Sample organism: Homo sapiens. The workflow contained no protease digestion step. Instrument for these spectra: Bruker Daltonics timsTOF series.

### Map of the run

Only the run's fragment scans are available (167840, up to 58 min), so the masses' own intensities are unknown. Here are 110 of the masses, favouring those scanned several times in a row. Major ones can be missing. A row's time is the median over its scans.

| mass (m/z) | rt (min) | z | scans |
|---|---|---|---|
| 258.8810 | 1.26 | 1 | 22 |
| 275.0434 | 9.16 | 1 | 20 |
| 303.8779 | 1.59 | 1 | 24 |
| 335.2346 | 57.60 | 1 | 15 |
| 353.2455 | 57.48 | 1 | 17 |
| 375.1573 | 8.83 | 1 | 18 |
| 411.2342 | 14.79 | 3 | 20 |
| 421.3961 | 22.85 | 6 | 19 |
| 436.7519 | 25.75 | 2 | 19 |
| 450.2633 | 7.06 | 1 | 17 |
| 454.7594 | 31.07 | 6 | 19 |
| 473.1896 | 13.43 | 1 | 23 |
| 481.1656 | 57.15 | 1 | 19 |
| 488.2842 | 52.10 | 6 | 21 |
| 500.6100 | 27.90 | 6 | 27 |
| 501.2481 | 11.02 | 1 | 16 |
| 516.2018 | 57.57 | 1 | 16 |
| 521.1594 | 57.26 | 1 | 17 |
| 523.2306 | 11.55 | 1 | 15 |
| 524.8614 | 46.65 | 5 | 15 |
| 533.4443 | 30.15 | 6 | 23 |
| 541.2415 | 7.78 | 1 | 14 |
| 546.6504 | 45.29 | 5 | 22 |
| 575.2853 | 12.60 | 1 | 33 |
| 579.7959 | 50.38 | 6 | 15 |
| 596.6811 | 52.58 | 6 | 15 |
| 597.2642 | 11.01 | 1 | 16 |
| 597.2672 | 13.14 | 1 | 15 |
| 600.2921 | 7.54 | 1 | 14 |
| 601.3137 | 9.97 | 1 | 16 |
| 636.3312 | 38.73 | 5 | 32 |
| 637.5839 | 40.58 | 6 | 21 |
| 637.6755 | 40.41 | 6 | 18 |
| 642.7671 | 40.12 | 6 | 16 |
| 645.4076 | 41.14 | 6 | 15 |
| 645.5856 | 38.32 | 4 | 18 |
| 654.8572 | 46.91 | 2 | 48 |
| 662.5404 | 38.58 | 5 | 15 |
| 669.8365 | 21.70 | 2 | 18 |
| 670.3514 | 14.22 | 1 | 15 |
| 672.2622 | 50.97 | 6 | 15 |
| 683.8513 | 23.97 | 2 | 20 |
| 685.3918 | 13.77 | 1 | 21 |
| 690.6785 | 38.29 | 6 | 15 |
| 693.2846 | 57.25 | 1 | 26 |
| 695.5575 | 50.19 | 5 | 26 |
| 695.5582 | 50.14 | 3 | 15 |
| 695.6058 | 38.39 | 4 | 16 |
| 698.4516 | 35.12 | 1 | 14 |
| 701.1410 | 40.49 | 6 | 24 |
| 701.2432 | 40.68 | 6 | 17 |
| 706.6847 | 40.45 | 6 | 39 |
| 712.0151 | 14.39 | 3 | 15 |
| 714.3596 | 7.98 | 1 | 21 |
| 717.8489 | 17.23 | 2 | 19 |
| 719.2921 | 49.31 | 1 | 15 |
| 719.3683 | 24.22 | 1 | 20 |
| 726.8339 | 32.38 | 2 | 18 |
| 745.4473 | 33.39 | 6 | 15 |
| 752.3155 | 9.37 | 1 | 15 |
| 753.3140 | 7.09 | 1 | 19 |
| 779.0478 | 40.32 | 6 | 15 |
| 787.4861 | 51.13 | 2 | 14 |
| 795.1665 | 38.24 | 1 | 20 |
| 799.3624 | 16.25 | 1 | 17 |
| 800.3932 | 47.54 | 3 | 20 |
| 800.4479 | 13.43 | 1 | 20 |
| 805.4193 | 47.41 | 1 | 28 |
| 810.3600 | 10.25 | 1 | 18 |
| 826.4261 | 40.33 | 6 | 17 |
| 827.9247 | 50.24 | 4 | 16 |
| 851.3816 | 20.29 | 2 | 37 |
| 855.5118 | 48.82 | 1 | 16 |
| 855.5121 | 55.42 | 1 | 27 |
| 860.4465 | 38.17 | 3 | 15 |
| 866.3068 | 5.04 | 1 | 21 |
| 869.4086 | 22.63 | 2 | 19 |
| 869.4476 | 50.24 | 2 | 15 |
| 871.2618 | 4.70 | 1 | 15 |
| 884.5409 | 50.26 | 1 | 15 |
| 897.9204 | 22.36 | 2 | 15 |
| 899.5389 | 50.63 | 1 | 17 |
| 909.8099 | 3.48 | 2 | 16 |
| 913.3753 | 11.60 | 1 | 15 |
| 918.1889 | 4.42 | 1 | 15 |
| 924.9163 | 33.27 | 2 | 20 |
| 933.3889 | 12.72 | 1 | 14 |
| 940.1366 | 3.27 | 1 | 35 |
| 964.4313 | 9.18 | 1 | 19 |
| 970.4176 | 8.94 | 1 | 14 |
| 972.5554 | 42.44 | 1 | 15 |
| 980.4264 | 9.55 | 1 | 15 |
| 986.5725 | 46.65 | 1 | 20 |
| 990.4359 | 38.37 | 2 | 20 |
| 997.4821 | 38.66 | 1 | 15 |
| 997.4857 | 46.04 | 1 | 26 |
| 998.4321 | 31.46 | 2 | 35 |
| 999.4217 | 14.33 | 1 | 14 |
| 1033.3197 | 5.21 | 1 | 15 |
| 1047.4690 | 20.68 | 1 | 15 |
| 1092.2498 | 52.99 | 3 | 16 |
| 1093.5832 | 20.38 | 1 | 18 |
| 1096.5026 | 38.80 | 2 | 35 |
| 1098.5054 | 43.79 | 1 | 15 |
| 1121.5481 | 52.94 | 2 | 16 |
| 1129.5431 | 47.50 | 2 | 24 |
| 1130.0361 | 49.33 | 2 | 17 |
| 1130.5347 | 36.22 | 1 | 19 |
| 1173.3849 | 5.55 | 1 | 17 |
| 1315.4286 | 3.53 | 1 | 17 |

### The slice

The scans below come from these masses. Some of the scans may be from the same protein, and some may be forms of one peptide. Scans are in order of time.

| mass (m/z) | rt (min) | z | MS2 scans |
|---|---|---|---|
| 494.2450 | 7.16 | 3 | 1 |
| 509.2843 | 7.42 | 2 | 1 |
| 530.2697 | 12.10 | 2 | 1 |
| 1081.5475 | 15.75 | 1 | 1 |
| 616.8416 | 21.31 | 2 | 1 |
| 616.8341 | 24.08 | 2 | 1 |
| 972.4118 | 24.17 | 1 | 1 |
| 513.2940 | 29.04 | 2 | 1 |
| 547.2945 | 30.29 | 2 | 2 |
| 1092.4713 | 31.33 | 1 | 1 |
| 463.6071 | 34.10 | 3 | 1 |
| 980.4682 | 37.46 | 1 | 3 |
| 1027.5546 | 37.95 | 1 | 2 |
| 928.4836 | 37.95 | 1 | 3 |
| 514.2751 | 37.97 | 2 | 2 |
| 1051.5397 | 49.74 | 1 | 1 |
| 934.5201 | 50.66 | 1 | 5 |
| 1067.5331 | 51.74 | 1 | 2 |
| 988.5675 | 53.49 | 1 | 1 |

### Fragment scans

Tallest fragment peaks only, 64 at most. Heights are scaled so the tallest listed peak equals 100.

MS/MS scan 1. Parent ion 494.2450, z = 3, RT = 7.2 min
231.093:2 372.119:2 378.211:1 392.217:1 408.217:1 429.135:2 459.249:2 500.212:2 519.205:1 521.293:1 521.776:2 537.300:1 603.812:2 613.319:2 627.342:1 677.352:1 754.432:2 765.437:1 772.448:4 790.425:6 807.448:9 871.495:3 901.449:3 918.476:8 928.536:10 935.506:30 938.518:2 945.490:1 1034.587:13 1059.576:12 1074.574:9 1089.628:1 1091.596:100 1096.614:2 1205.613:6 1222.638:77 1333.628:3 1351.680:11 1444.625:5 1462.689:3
Fragment assignments:
a2+ 231.09
b3-H2O+ 372.12
y11+++ 408.22
b4-H2O+ 429.14
y4+ 537.30
y7-NH3+ 790.43
y7+ 807.45
y8-NH3+ 918.48
y8+ 935.51
y9+ 1034.59
y10-NH3+ 1074.57
y10+ 1091.60
y11-NH3+ 1205.61
y11+ 1222.64
y12+ 1351.68
Proposed peptide: EEMGVQGGRAKRY - 0.99

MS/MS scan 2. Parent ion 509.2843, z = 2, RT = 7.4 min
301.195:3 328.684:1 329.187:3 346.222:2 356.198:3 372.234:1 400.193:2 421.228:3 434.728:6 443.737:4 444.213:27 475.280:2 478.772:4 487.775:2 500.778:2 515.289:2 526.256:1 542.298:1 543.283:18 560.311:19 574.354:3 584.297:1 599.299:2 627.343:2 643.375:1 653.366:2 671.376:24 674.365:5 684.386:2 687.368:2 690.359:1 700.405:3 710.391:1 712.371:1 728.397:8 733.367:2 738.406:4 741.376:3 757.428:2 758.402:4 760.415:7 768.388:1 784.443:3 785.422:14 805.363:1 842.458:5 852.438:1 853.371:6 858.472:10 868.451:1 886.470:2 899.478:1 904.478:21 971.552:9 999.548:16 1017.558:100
Fragment assignments:
a3+ 301.20
b3+ 329.19
b7-NH3++ 356.20
b9-H2O++ 434.73
b9++ 443.74
b4+ 444.21
y5+ 475.28
precursor-NH3++ 500.78
a5+ 515.29
b5-NH3+ 526.26
b5+ 543.28
y6+ 574.35
a6+ 643.38
b6-H2O+ 653.37
b6+ 671.38
a7+ 700.41
b7-H2O+ 710.39
b7+ 728.40
a8+ 757.43
y8+ 760.42
b8-NH3+ 768.39
b8+ 785.42
a9+ 858.47
b9-H2O+ 868.45
b9+ 886.47
y9-NH3+ 899.48
precursor+ 1017.56
Proposed peptide: TRADVKGGTL - 0.99

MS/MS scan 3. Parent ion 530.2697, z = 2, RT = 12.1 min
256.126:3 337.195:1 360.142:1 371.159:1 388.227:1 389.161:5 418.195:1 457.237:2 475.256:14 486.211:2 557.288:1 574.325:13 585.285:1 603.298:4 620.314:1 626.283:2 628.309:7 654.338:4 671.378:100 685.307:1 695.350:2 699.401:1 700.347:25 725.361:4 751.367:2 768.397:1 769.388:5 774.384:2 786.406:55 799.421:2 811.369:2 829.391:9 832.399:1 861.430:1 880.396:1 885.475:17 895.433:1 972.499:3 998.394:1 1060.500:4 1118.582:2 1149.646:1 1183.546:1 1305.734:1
Fragment assignments:
b3-H2O+ 256.13
b4-H2O+ 371.16
y3+ 388.23
b4+ 389.16
y4-H2O+ 457.24
y4+ 475.26
b5+ 486.21
y5-NH3+ 557.29
y5+ 574.33
b6+ 585.29
y6-NH3+ 654.34
y6+ 671.38
y7-H2O+ 768.40
y7-NH3+ 769.39
y7+ 786.41
y8+ 885.48
y9+ 972.50
Proposed peptide: SSVDPVSVNR - 0.99

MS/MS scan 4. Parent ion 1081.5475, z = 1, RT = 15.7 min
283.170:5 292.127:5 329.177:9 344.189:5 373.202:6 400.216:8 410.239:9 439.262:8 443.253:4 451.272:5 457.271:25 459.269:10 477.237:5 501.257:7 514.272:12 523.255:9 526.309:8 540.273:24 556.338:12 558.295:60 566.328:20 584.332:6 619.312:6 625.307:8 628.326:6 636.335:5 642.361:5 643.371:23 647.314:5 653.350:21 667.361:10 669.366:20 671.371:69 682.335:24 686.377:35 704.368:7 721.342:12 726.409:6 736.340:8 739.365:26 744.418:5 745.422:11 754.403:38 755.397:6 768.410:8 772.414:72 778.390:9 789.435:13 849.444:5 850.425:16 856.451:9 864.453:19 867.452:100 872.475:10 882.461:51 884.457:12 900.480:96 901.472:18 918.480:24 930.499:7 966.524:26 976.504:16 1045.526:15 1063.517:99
Fragment assignments:
y2-H2O+ 292.13
int GGTL 329.18
int KGGT 344.19
int GTLT 373.20
b4+ 400.22
b6-H2O+ 540.27
b6+ 558.30
y5+ 625.31
a7+ 643.37
b7-H2O+ 653.35
b7+ 671.37
y6+ 682.34
y7-H2O+ 721.34
y7+ 739.37
a8+ 744.42
b8-H2O+ 754.40
b8-NH3+ 755.40
b8+ 772.41
y8-H2O+ 849.44
y8-NH3+ 850.43
y8+ 867.45
a9+ 872.48
b9-H2O+ 882.46
b9+ 900.48
b9+ iso1 901.47
y9+ 966.52
precursor-H2O+ 1063.52
Proposed peptide: DVKGGTLTQY - 0.99

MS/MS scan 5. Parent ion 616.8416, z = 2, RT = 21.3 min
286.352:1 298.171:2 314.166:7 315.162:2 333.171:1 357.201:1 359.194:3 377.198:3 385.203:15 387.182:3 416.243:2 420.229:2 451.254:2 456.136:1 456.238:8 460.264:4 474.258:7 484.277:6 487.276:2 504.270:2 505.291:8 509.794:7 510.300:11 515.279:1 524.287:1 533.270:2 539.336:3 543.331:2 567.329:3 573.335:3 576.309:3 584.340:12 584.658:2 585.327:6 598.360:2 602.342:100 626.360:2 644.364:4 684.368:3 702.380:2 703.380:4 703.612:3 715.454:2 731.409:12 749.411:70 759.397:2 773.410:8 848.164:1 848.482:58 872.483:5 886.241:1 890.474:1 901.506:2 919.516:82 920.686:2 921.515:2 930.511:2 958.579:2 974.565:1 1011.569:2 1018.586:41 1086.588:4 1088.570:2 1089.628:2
Fragment assignments:
b3+ 314.17
y3-H2O+ 359.19
y3+ 377.20
b4+ 385.20
b8-NH3++ 420.23
y8-H2O++ 451.25
int PKTE 456.24
y8++ 460.26
b5+ 484.28
y4-H2O+ 487.28
y4+ 505.29
y9++ 509.79
y5-H2O+ 584.34
y5-NH3+ 585.33
y5+ 602.34
y6-H2O+ 731.41
y6+ 749.41
y7+ 848.48
y8-H2O+ 901.51
y8+ 919.52
y9+ 1018.59
b10+ 1086.59
Proposed peptide: DVVAVFPKTEK - 0.99

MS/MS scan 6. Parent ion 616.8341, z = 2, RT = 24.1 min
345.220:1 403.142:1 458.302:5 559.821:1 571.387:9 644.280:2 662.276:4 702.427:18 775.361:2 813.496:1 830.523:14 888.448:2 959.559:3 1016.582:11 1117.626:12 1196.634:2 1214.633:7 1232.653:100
Fragment assignments:
y3+ 345.22
b4+ 403.14
y4+ 458.30
y5+ 571.39
b6+ 662.28
y6+ 702.43
b7+ 775.36
y7-NH3+ 813.50
y7+ 830.52
b8+ 888.45
y8+ 959.56
y9+ 1016.58
y10+ 1117.63
precursor+ 1232.65
Proposed peptide: DTGEKMILIGR - 0.99

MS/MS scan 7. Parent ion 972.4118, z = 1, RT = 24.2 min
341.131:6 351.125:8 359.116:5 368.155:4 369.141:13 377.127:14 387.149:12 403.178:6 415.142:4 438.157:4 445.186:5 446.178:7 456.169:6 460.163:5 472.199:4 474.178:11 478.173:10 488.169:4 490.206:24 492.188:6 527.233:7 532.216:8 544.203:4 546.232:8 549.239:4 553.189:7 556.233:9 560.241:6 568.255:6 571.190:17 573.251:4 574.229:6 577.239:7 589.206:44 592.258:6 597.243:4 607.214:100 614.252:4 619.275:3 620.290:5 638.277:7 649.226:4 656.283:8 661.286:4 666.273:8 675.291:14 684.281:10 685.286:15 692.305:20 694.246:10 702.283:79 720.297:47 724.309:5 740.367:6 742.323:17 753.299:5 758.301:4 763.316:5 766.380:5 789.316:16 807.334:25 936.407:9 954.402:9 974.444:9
Fragment assignments:
int SSSD 377.13
b4-H2O+ 387.15
int SSDI 403.18
b5-H2O+ 474.18
b5+ 492.19
y5+ 568.26
b6-H2O+ 589.21
b6+ 607.21
a7+ 692.31
b7-H2O+ 702.28
b7+ 720.30
y7-H2O+ 724.31
y7+ 742.32
b8-H2O+ 789.32
b8+ 807.33
precursor-H2O+ 954.40
Proposed peptide: ETSSSDISF - 0.99

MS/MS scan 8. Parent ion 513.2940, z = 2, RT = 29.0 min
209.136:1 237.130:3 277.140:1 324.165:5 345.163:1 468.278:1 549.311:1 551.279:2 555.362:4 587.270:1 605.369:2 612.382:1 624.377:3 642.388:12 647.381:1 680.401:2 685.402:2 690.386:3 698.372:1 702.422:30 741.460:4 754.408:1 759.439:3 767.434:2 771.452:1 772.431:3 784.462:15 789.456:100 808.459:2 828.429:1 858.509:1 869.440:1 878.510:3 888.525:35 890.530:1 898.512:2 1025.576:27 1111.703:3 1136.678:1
Fragment assignments:
a2+ 209.14
b2+ 237.13
b3+ 324.17
y5+ 605.37
b6+ 647.38
y6-NH3+ 685.40
y6+ 702.42
y7-H2O+ 771.45
y7-NH3+ 772.43
y7+ 789.46
y8+ 888.53
precursor+ 1025.58
Proposed peptide: HVSPLIGRF - 0.99

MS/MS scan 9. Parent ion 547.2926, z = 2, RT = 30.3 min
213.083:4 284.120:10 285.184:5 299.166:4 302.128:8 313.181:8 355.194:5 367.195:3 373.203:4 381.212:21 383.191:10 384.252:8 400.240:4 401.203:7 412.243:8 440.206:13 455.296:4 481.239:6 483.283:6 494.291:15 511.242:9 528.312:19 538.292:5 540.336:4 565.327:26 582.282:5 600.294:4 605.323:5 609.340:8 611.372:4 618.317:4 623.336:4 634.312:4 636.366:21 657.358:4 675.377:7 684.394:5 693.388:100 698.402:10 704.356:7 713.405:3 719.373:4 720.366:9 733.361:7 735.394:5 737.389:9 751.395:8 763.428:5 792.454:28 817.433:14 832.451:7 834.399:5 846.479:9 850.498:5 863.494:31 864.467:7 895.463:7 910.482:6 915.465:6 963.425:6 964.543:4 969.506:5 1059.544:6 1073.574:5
Fragment assignments:
b2-H2O+ 213.08
b3-H2O+ 284.12
int AVGA 299.17
b3+ 302.13
int GAAI 313.18
a4+ 373.20
y3+ 381.21
b4-H2O+ 383.19
int AAIK 384.25
b4+ 401.20
b9-H2O++ 412.24
b5-H2O+ 440.21
y4+ 494.29
b6-H2O+ 511.24
precursor-H2O++ 538.29
y5+ 565.33
b7-H2O+ 582.28
b7+ 600.29
y6+ 636.37
y7-H2O+ 675.38
y7+ 693.39
y8+ 792.45
y9-NH3+ 846.48
y9+ 863.49
b10-H2O+ 910.48
y10+ 964.54
Proposed peptide: ETAVGAAIKSF - 0.99

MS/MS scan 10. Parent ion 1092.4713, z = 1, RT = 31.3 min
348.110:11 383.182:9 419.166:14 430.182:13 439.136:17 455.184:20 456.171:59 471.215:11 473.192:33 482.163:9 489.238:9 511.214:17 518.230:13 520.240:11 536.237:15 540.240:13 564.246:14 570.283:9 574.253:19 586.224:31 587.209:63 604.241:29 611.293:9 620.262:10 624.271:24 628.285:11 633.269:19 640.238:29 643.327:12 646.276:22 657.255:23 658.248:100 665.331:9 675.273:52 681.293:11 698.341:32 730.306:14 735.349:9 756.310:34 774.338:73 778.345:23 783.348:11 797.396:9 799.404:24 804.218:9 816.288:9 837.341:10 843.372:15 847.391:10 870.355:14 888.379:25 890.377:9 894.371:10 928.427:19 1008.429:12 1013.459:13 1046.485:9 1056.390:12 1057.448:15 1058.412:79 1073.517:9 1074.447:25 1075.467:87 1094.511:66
Fragment assignments:
b4-H2O+ 455.18
b4-NH3+ 456.17
b4+ 473.19
y4+ 489.24
b5-H2O+ 586.22
b5-NH3+ 587.21
b5+ 604.24
y5+ 620.26
b6-H2O+ 657.26
b6-NH3+ 658.25
b6+ 675.27
b7-H2O+ 756.31
b7+ 774.34
b8-H2O+ 870.36
b8+ 888.38
precursor-H2O+ 1074.45
precursor-NH3+ 1075.47
Proposed peptide: QQTDMAVNW - 0.99

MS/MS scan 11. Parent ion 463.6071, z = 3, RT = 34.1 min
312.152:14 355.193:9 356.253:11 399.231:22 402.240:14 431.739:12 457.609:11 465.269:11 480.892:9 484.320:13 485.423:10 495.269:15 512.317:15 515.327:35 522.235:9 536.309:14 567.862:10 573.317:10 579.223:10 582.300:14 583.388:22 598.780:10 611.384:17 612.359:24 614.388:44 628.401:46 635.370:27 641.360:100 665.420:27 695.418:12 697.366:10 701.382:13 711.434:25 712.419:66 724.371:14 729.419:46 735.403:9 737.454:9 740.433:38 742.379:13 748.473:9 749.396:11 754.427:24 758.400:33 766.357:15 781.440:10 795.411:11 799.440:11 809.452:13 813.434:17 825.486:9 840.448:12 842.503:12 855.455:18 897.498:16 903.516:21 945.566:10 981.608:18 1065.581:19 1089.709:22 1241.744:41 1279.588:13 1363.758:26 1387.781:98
Fragment assignments:
b3+ 399.23
precursor-H2O+++ 457.61
a4+ 484.32
b4-NH3+ 495.27
b4+ 512.32
y4+ 536.31
b10++ 612.36
y5+ 635.37
b5+ 641.36
y6+ 748.47
b6+ 754.43
b8+ 981.61
Proposed peptide: RELLEIVKKNF - 0.99

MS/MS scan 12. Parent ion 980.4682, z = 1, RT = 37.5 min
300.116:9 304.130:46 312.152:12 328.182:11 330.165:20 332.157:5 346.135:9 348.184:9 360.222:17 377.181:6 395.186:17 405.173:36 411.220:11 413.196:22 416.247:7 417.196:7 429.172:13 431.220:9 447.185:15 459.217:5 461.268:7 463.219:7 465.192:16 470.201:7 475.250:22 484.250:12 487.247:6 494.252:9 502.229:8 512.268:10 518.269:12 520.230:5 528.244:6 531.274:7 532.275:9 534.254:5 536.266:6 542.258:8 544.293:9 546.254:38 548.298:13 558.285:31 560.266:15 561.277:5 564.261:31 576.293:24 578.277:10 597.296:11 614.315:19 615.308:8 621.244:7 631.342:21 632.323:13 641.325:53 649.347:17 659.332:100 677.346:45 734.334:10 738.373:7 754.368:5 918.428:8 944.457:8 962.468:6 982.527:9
Fragment assignments:
y3+ 304.13
int IDT-H2O 312.15
int VID 328.18
int IDT 330.17
b3+ 360.22
y4+ 405.17
b4+ 475.25
a5+ 548.30
b5-H2O+ 558.29
b5+ 576.29
y6+ 621.24
a6+ 649.35
b6-H2O+ 659.33
b6+ 677.35
y7+ 734.33
precursor-H2O+ 962.47
Proposed peptide: FVIDTTPGM - 0.99

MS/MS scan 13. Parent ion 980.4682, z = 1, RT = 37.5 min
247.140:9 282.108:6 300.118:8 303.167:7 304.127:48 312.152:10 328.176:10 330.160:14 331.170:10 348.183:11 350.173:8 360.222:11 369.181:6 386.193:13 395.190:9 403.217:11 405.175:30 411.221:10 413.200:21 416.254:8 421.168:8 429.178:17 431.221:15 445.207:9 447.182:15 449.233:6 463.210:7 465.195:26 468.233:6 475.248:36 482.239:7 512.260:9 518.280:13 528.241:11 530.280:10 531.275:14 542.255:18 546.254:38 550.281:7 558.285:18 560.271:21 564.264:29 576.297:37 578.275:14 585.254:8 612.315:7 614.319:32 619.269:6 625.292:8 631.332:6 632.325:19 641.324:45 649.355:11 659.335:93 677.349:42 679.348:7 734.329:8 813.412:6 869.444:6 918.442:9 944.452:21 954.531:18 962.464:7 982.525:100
The same precursor as scan 12 and at about the same time. Recurring here: scan 12's b3+, b4+, b5+, b6+, y3+, y4+ and y7+.
Fragment assignments:
b2+ 247.14
y3+ 304.13
int IDT-H2O 312.15
int IDT 330.16
b3+ 360.22
y4+ 405.18
b4+ 475.25
b5-H2O+ 558.29
b5+ 576.30
a6+ 649.36
b6-H2O+ 659.34
b6+ 677.35
y7+ 734.33
b8-H2O+ 813.41
precursor-H2O+ 962.46
Proposed peptide: FVIDTTPGM - 0.99

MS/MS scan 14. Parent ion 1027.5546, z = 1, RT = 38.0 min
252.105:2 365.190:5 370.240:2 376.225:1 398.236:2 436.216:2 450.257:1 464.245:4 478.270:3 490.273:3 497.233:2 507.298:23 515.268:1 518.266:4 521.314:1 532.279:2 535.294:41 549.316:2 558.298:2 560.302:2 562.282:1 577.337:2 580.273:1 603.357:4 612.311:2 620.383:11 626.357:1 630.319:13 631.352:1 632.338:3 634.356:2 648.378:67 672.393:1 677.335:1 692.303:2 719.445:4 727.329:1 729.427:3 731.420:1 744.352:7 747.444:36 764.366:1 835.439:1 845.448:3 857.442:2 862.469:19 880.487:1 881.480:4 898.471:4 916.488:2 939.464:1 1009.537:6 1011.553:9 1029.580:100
Fragment assignments:
int NH 252.11
int INH 365.19
a4+ 370.24
b4+ 398.24
int INHI 478.27
a5+ 507.30
b5-NH3+ 518.27
b5+ 535.29
y5-H2O+ 612.31
a6+ 620.38
y5+ 630.32
b6-NH3+ 631.35
b6+ 648.38
a7+ 719.45
y6-NH3+ 727.33
b7-H2O+ 729.43
b7+ 747.44
b8-NH3+ 845.45
y7+ 857.44
b8+ 862.47
precursor-H2O+ 1009.54
Proposed peptide: VAINHIVDF - 0.99

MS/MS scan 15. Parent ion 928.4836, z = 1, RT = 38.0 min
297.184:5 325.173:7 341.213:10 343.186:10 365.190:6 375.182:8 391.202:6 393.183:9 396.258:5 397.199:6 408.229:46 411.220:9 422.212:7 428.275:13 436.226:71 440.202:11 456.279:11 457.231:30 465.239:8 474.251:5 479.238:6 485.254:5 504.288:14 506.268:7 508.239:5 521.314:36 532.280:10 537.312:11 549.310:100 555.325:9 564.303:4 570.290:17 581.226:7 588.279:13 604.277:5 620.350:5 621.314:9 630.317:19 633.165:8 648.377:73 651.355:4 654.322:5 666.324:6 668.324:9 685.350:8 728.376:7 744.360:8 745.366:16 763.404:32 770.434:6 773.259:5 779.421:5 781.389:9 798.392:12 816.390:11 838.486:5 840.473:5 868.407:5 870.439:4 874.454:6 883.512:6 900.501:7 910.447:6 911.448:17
Relative to scan 14, the neutral mass is about 99.07 Da lighter. Shared peaks include that scan's y5+. Moved by the same mass: scan 14's b5+ to 436.23 (b4+ here), b6+ to 549.31 (b5+ here), b7+ to 648.38 (b6+ here), b8+ to 763.40 (b7+ here).
Fragment assignments:
int INH 365.19
a4+ 408.23
b4+ 436.23
int HIVD 465.24
a5+ 521.31
b5-NH3+ 532.28
b5+ 549.31
y5+ 630.32
b6+ 648.38
y6+ 744.36
b7+ 763.40
precursor-NH3+ 911.45
Proposed peptide: AINHIVDF - 0.99

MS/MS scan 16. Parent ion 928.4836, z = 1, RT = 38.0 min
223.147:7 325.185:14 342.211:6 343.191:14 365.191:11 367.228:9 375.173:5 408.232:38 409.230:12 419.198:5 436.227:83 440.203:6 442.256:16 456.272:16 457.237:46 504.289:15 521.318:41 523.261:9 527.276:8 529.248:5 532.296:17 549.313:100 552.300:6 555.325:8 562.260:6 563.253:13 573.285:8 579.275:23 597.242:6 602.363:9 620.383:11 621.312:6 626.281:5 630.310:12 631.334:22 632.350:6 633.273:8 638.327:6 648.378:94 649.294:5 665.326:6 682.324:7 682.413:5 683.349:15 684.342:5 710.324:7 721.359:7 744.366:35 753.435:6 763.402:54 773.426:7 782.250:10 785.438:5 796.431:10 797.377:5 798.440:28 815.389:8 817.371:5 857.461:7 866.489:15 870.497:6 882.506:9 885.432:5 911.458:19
The same precursor as scan 15 and at about the same time. Shared peaks include that scan's b4+, b5+, b6+, b7+, y5+ and y6+.
Fragment assignments:
int INH 365.19
a4+ 408.23
a4+ iso1 409.23
b4-NH3+ 419.20
b4+ 436.23
a5+ 521.32
b5-NH3+ 532.30
b5+ 549.31
a6+ 620.38
y5+ 630.31
b6-NH3+ 631.33
b6+ 648.38
y6+ 744.37
b7+ 763.40
y7+ 857.46
precursor-NH3+ 911.46
Proposed peptide: AINHIVDF - 0.99

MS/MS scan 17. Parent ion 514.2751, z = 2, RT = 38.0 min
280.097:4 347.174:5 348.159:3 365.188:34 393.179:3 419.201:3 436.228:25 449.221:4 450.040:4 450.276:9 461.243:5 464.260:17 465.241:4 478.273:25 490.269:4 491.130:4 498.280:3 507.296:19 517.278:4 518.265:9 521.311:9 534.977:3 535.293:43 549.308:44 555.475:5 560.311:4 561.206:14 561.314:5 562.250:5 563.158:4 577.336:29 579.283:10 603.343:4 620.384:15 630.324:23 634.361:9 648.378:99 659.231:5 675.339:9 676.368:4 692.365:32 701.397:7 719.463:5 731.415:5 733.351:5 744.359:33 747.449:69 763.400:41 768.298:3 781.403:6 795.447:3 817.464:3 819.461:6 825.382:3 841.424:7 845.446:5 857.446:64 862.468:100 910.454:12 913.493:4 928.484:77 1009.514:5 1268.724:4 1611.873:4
The same neutral mass as scan 14, in a different charge state and at about the same time. The peaks in common include that scan's b5+, b6+, b7+, b8+, y5+ and y7+.
Fragment assignments:
int INH 365.19
int AINH 436.23
int NHIV 464.26
int HIVD 465.24
int INHI 478.27
a5+ 507.30
b5-H2O+ 517.28
b5-NH3+ 518.27
b5+ 535.29
a6+ 620.38
y5+ 630.32
b6+ 648.38
y6+ 744.36
b7+ 747.45
b8-NH3+ 845.45
y7+ 857.45
b8+ 862.47
y8-H2O+ 910.45
y8+ 928.48
Proposed peptide: VAINHIVDF - 0.99

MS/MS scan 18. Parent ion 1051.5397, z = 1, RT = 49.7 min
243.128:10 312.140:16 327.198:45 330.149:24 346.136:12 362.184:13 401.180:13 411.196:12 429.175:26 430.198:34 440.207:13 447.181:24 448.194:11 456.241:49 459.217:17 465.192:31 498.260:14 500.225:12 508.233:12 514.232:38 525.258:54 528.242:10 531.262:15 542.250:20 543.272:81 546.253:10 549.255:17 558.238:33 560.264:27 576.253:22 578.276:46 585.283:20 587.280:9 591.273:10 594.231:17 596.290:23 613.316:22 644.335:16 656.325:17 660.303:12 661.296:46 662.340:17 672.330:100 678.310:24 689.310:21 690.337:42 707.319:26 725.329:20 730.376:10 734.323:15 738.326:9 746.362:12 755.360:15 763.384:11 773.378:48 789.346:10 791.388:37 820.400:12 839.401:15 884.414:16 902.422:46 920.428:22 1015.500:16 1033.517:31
Fragment assignments:
y2-H2O+ 243.13
b3+ 327.20
y3+ 362.18
b4+ 456.24
int ESFT 465.19
b5-H2O+ 525.26
b5+ 543.27
y5-H2O+ 578.28
y5+ 596.29
a6+ 662.34
b6-H2O+ 672.33
b6+ 690.34
y6-H2O+ 707.32
y6+ 725.33
a7+ 763.38
b7-H2O+ 773.38
b7+ 791.39
y7-H2O+ 820.40
b8-H2O+ 902.42
b8+ 920.43
precursor-H2O+ 1033.52
Proposed peptide: NVIESFTEL - 0.90

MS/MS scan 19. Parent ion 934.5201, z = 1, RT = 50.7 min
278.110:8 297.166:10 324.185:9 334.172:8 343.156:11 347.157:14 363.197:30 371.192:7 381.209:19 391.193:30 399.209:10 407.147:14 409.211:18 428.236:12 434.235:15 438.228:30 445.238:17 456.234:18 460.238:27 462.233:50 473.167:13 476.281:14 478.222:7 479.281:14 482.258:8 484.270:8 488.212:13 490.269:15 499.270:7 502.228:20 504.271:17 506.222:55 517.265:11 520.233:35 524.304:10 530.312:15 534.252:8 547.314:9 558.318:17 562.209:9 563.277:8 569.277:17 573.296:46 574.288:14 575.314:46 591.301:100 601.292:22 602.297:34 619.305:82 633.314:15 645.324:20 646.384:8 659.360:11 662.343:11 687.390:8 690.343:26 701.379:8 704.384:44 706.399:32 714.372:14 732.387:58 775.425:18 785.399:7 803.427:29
Fragment assignments:
int GGY 278.11
int GYL 334.17
b4-H2O+ 381.21
int IGGY 391.19
b4+ 399.21
b5-H2O+ 438.23
b5+ 456.23
y4+ 479.28
a6+ 591.30
b6-H2O+ 601.29
b6+ 619.31
a7+ 704.38
y7+ 706.40
b7-H2O+ 714.37
b7+ 732.39
a8+ 775.43
b8-H2O+ 785.40
b8+ 803.43
Proposed peptide: EVIGGYLAL - 0.99

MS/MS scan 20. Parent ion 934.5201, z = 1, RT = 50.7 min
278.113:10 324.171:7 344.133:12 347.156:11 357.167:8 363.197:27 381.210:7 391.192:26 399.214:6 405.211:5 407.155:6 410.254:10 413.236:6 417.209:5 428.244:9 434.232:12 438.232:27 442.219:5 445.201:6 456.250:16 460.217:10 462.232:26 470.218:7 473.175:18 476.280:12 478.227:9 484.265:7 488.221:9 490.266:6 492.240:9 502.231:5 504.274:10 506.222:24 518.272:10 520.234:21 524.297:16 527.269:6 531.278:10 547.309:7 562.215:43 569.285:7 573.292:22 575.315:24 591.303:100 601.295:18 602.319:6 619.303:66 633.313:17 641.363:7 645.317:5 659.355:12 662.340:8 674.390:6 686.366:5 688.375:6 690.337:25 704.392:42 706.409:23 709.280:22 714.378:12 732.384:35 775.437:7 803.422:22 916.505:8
Same precursor as scan 19 and at about the same time. Shared peaks include that scan's b4+, b6+, b7+, b8+ and y7+.
Fragment assignments:
int GGY 278.11
b4-H2O+ 381.21
int IGGY 391.19
b4+ 399.21
int GYLA 405.21
a5+ 428.24
b5-H2O+ 438.23
b5+ 456.25
a6+ 591.30
b6-H2O+ 601.30
b6+ 619.30
a7+ 704.39
y7+ 706.41
b7-H2O+ 714.38
b7+ 732.38
a8+ 775.44
b8+ 803.42
precursor-H2O+ 916.51
Proposed peptide: EVIGGYLAL - 0.99

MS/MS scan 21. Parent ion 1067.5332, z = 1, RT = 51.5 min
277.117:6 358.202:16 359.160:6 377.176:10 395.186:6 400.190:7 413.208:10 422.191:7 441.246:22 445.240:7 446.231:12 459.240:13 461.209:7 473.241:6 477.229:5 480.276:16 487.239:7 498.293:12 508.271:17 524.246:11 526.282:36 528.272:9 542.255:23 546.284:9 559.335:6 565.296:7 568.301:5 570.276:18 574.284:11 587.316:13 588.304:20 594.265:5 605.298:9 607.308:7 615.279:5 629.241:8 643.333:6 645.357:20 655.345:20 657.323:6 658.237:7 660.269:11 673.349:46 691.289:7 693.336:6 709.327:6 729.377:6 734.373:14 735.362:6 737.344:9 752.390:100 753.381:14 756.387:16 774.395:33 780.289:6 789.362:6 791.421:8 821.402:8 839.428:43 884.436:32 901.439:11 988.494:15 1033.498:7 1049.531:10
Fragment assignments:
y3-H2O+ 377.18
y3+ 395.19
int SPIF 445.24
a5+ 498.29
b5-H2O+ 508.27
y4-H2O+ 524.25
b5+ 526.28
y4+ 542.26
int PIFTQ 587.32
a6+ 645.36
y5+ 655.35
b6+ 673.35
y6-H2O+ 734.37
y6-NH3+ 735.36
y6+ 752.39
y6+ iso1 753.38
b7-H2O+ 756.39
b7+ 774.40
y7+ 839.43
b8-H2O+ 884.44
Proposed peptide: EVSPIFTQF - 0.99

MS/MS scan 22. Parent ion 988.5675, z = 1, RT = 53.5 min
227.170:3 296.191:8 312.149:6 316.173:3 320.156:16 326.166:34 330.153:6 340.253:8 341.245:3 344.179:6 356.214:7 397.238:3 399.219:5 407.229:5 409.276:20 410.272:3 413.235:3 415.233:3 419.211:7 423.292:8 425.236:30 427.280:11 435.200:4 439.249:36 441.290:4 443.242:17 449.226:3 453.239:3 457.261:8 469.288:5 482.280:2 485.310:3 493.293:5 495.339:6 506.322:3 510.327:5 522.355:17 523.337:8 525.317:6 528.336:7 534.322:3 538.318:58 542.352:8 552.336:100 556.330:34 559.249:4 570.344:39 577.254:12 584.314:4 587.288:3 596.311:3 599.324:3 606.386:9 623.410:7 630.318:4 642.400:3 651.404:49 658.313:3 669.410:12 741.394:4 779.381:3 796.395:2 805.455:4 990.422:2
Fragment assignments:
b2+ 227.17
y3+ 320.16
int IET-H2O 326.17
b3+ 340.25
int IET 344.18
int IIE 356.21
y4+ 419.21
int IETV 443.24
int IIET 457.26
b4+ 469.29
a5+ 542.35
b5-H2O+ 552.34
b5+ 570.34
b6-H2O+ 651.40
b6+ 669.41
b8-H2O+ 805.46
Proposed peptide: LIIETVPGF - 0.95

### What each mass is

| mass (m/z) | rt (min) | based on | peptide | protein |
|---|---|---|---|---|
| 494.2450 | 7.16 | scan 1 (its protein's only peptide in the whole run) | EEMGVQGGRAKRY | CASC3 (rests on one peptide) |
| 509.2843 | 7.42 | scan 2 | TRADVKGGTL | UGP2 |
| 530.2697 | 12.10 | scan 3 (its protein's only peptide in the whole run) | SSVDPVSVNR | ARNT (rests on one peptide) |
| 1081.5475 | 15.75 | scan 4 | DVKGGTLTQY | UGP2 |
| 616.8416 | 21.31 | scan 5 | DVVAVFPKTEK | RPP30 |
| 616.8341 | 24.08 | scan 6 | DTGEKMILIGR | SFXN1 |
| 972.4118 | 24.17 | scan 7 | ETSSSDISF | DNTTIP2 |
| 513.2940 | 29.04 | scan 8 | HVSPLIGRF | SFXN1 |
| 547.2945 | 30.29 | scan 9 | ETAVGAAIKSF | UGP2 |
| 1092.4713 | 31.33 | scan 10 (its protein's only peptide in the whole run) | QQTDMAVNW | HDAC2 (rests on one peptide) |
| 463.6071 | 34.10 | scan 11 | RELLEIVKKNF | MAT2A |
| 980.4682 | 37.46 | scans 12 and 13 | FVIDTTPGM | DNTTIP2 |
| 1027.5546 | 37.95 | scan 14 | VAINHIVDF | RPP30 |
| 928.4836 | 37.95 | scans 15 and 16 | AINHIVDF | RPP30 |
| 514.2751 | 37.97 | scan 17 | VAINHIVDF | RPP30 |
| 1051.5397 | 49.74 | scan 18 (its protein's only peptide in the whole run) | NVIESFTEL | RAB40C (rests on one peptide) |
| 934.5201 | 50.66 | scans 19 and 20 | EVIGGYLAL | TPRN |
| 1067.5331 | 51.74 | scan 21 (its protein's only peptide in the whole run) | EVSPIFTQF | MTMR8 (rests on one peptide) |
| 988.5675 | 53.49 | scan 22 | LIIETVPGF | TPRN |

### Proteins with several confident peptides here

- Scans 2, 4 and 9: 3 peptides of UTP--glucose-1-phosphate uridylyltransferase (UGP2, Q16851). These scans cover residues 286-298 and 369-379 of its 508 residues.
- Scans 5, 14, 15, 16 and 17: 3 peptides of Ribonuclease P protein subunit p30 (RPP30, P78346). These scans cover residues 33-41 and 101-111 of its 268 residues.
- Scans 6 and 8: 2 peptides of Sideroflexin-1 (SFXN1, Q9H9B4). These scans cover residues 82-92 and 171-179 of its 322 residues.
- Scans 7, 12 and 13: 2 peptides of Deoxynucleotidyltransferase terminal-interacting protein 2 (DNTTIP2, Q5QJE6). These scans cover residues 187-195 and 489-497 of its 756 residues.
- Scans 19, 20 and 22: 2 peptides of Taperin (TPRN, Q4KMQ1). These scans cover residues 98-106 and 553-561 of its 711 residues.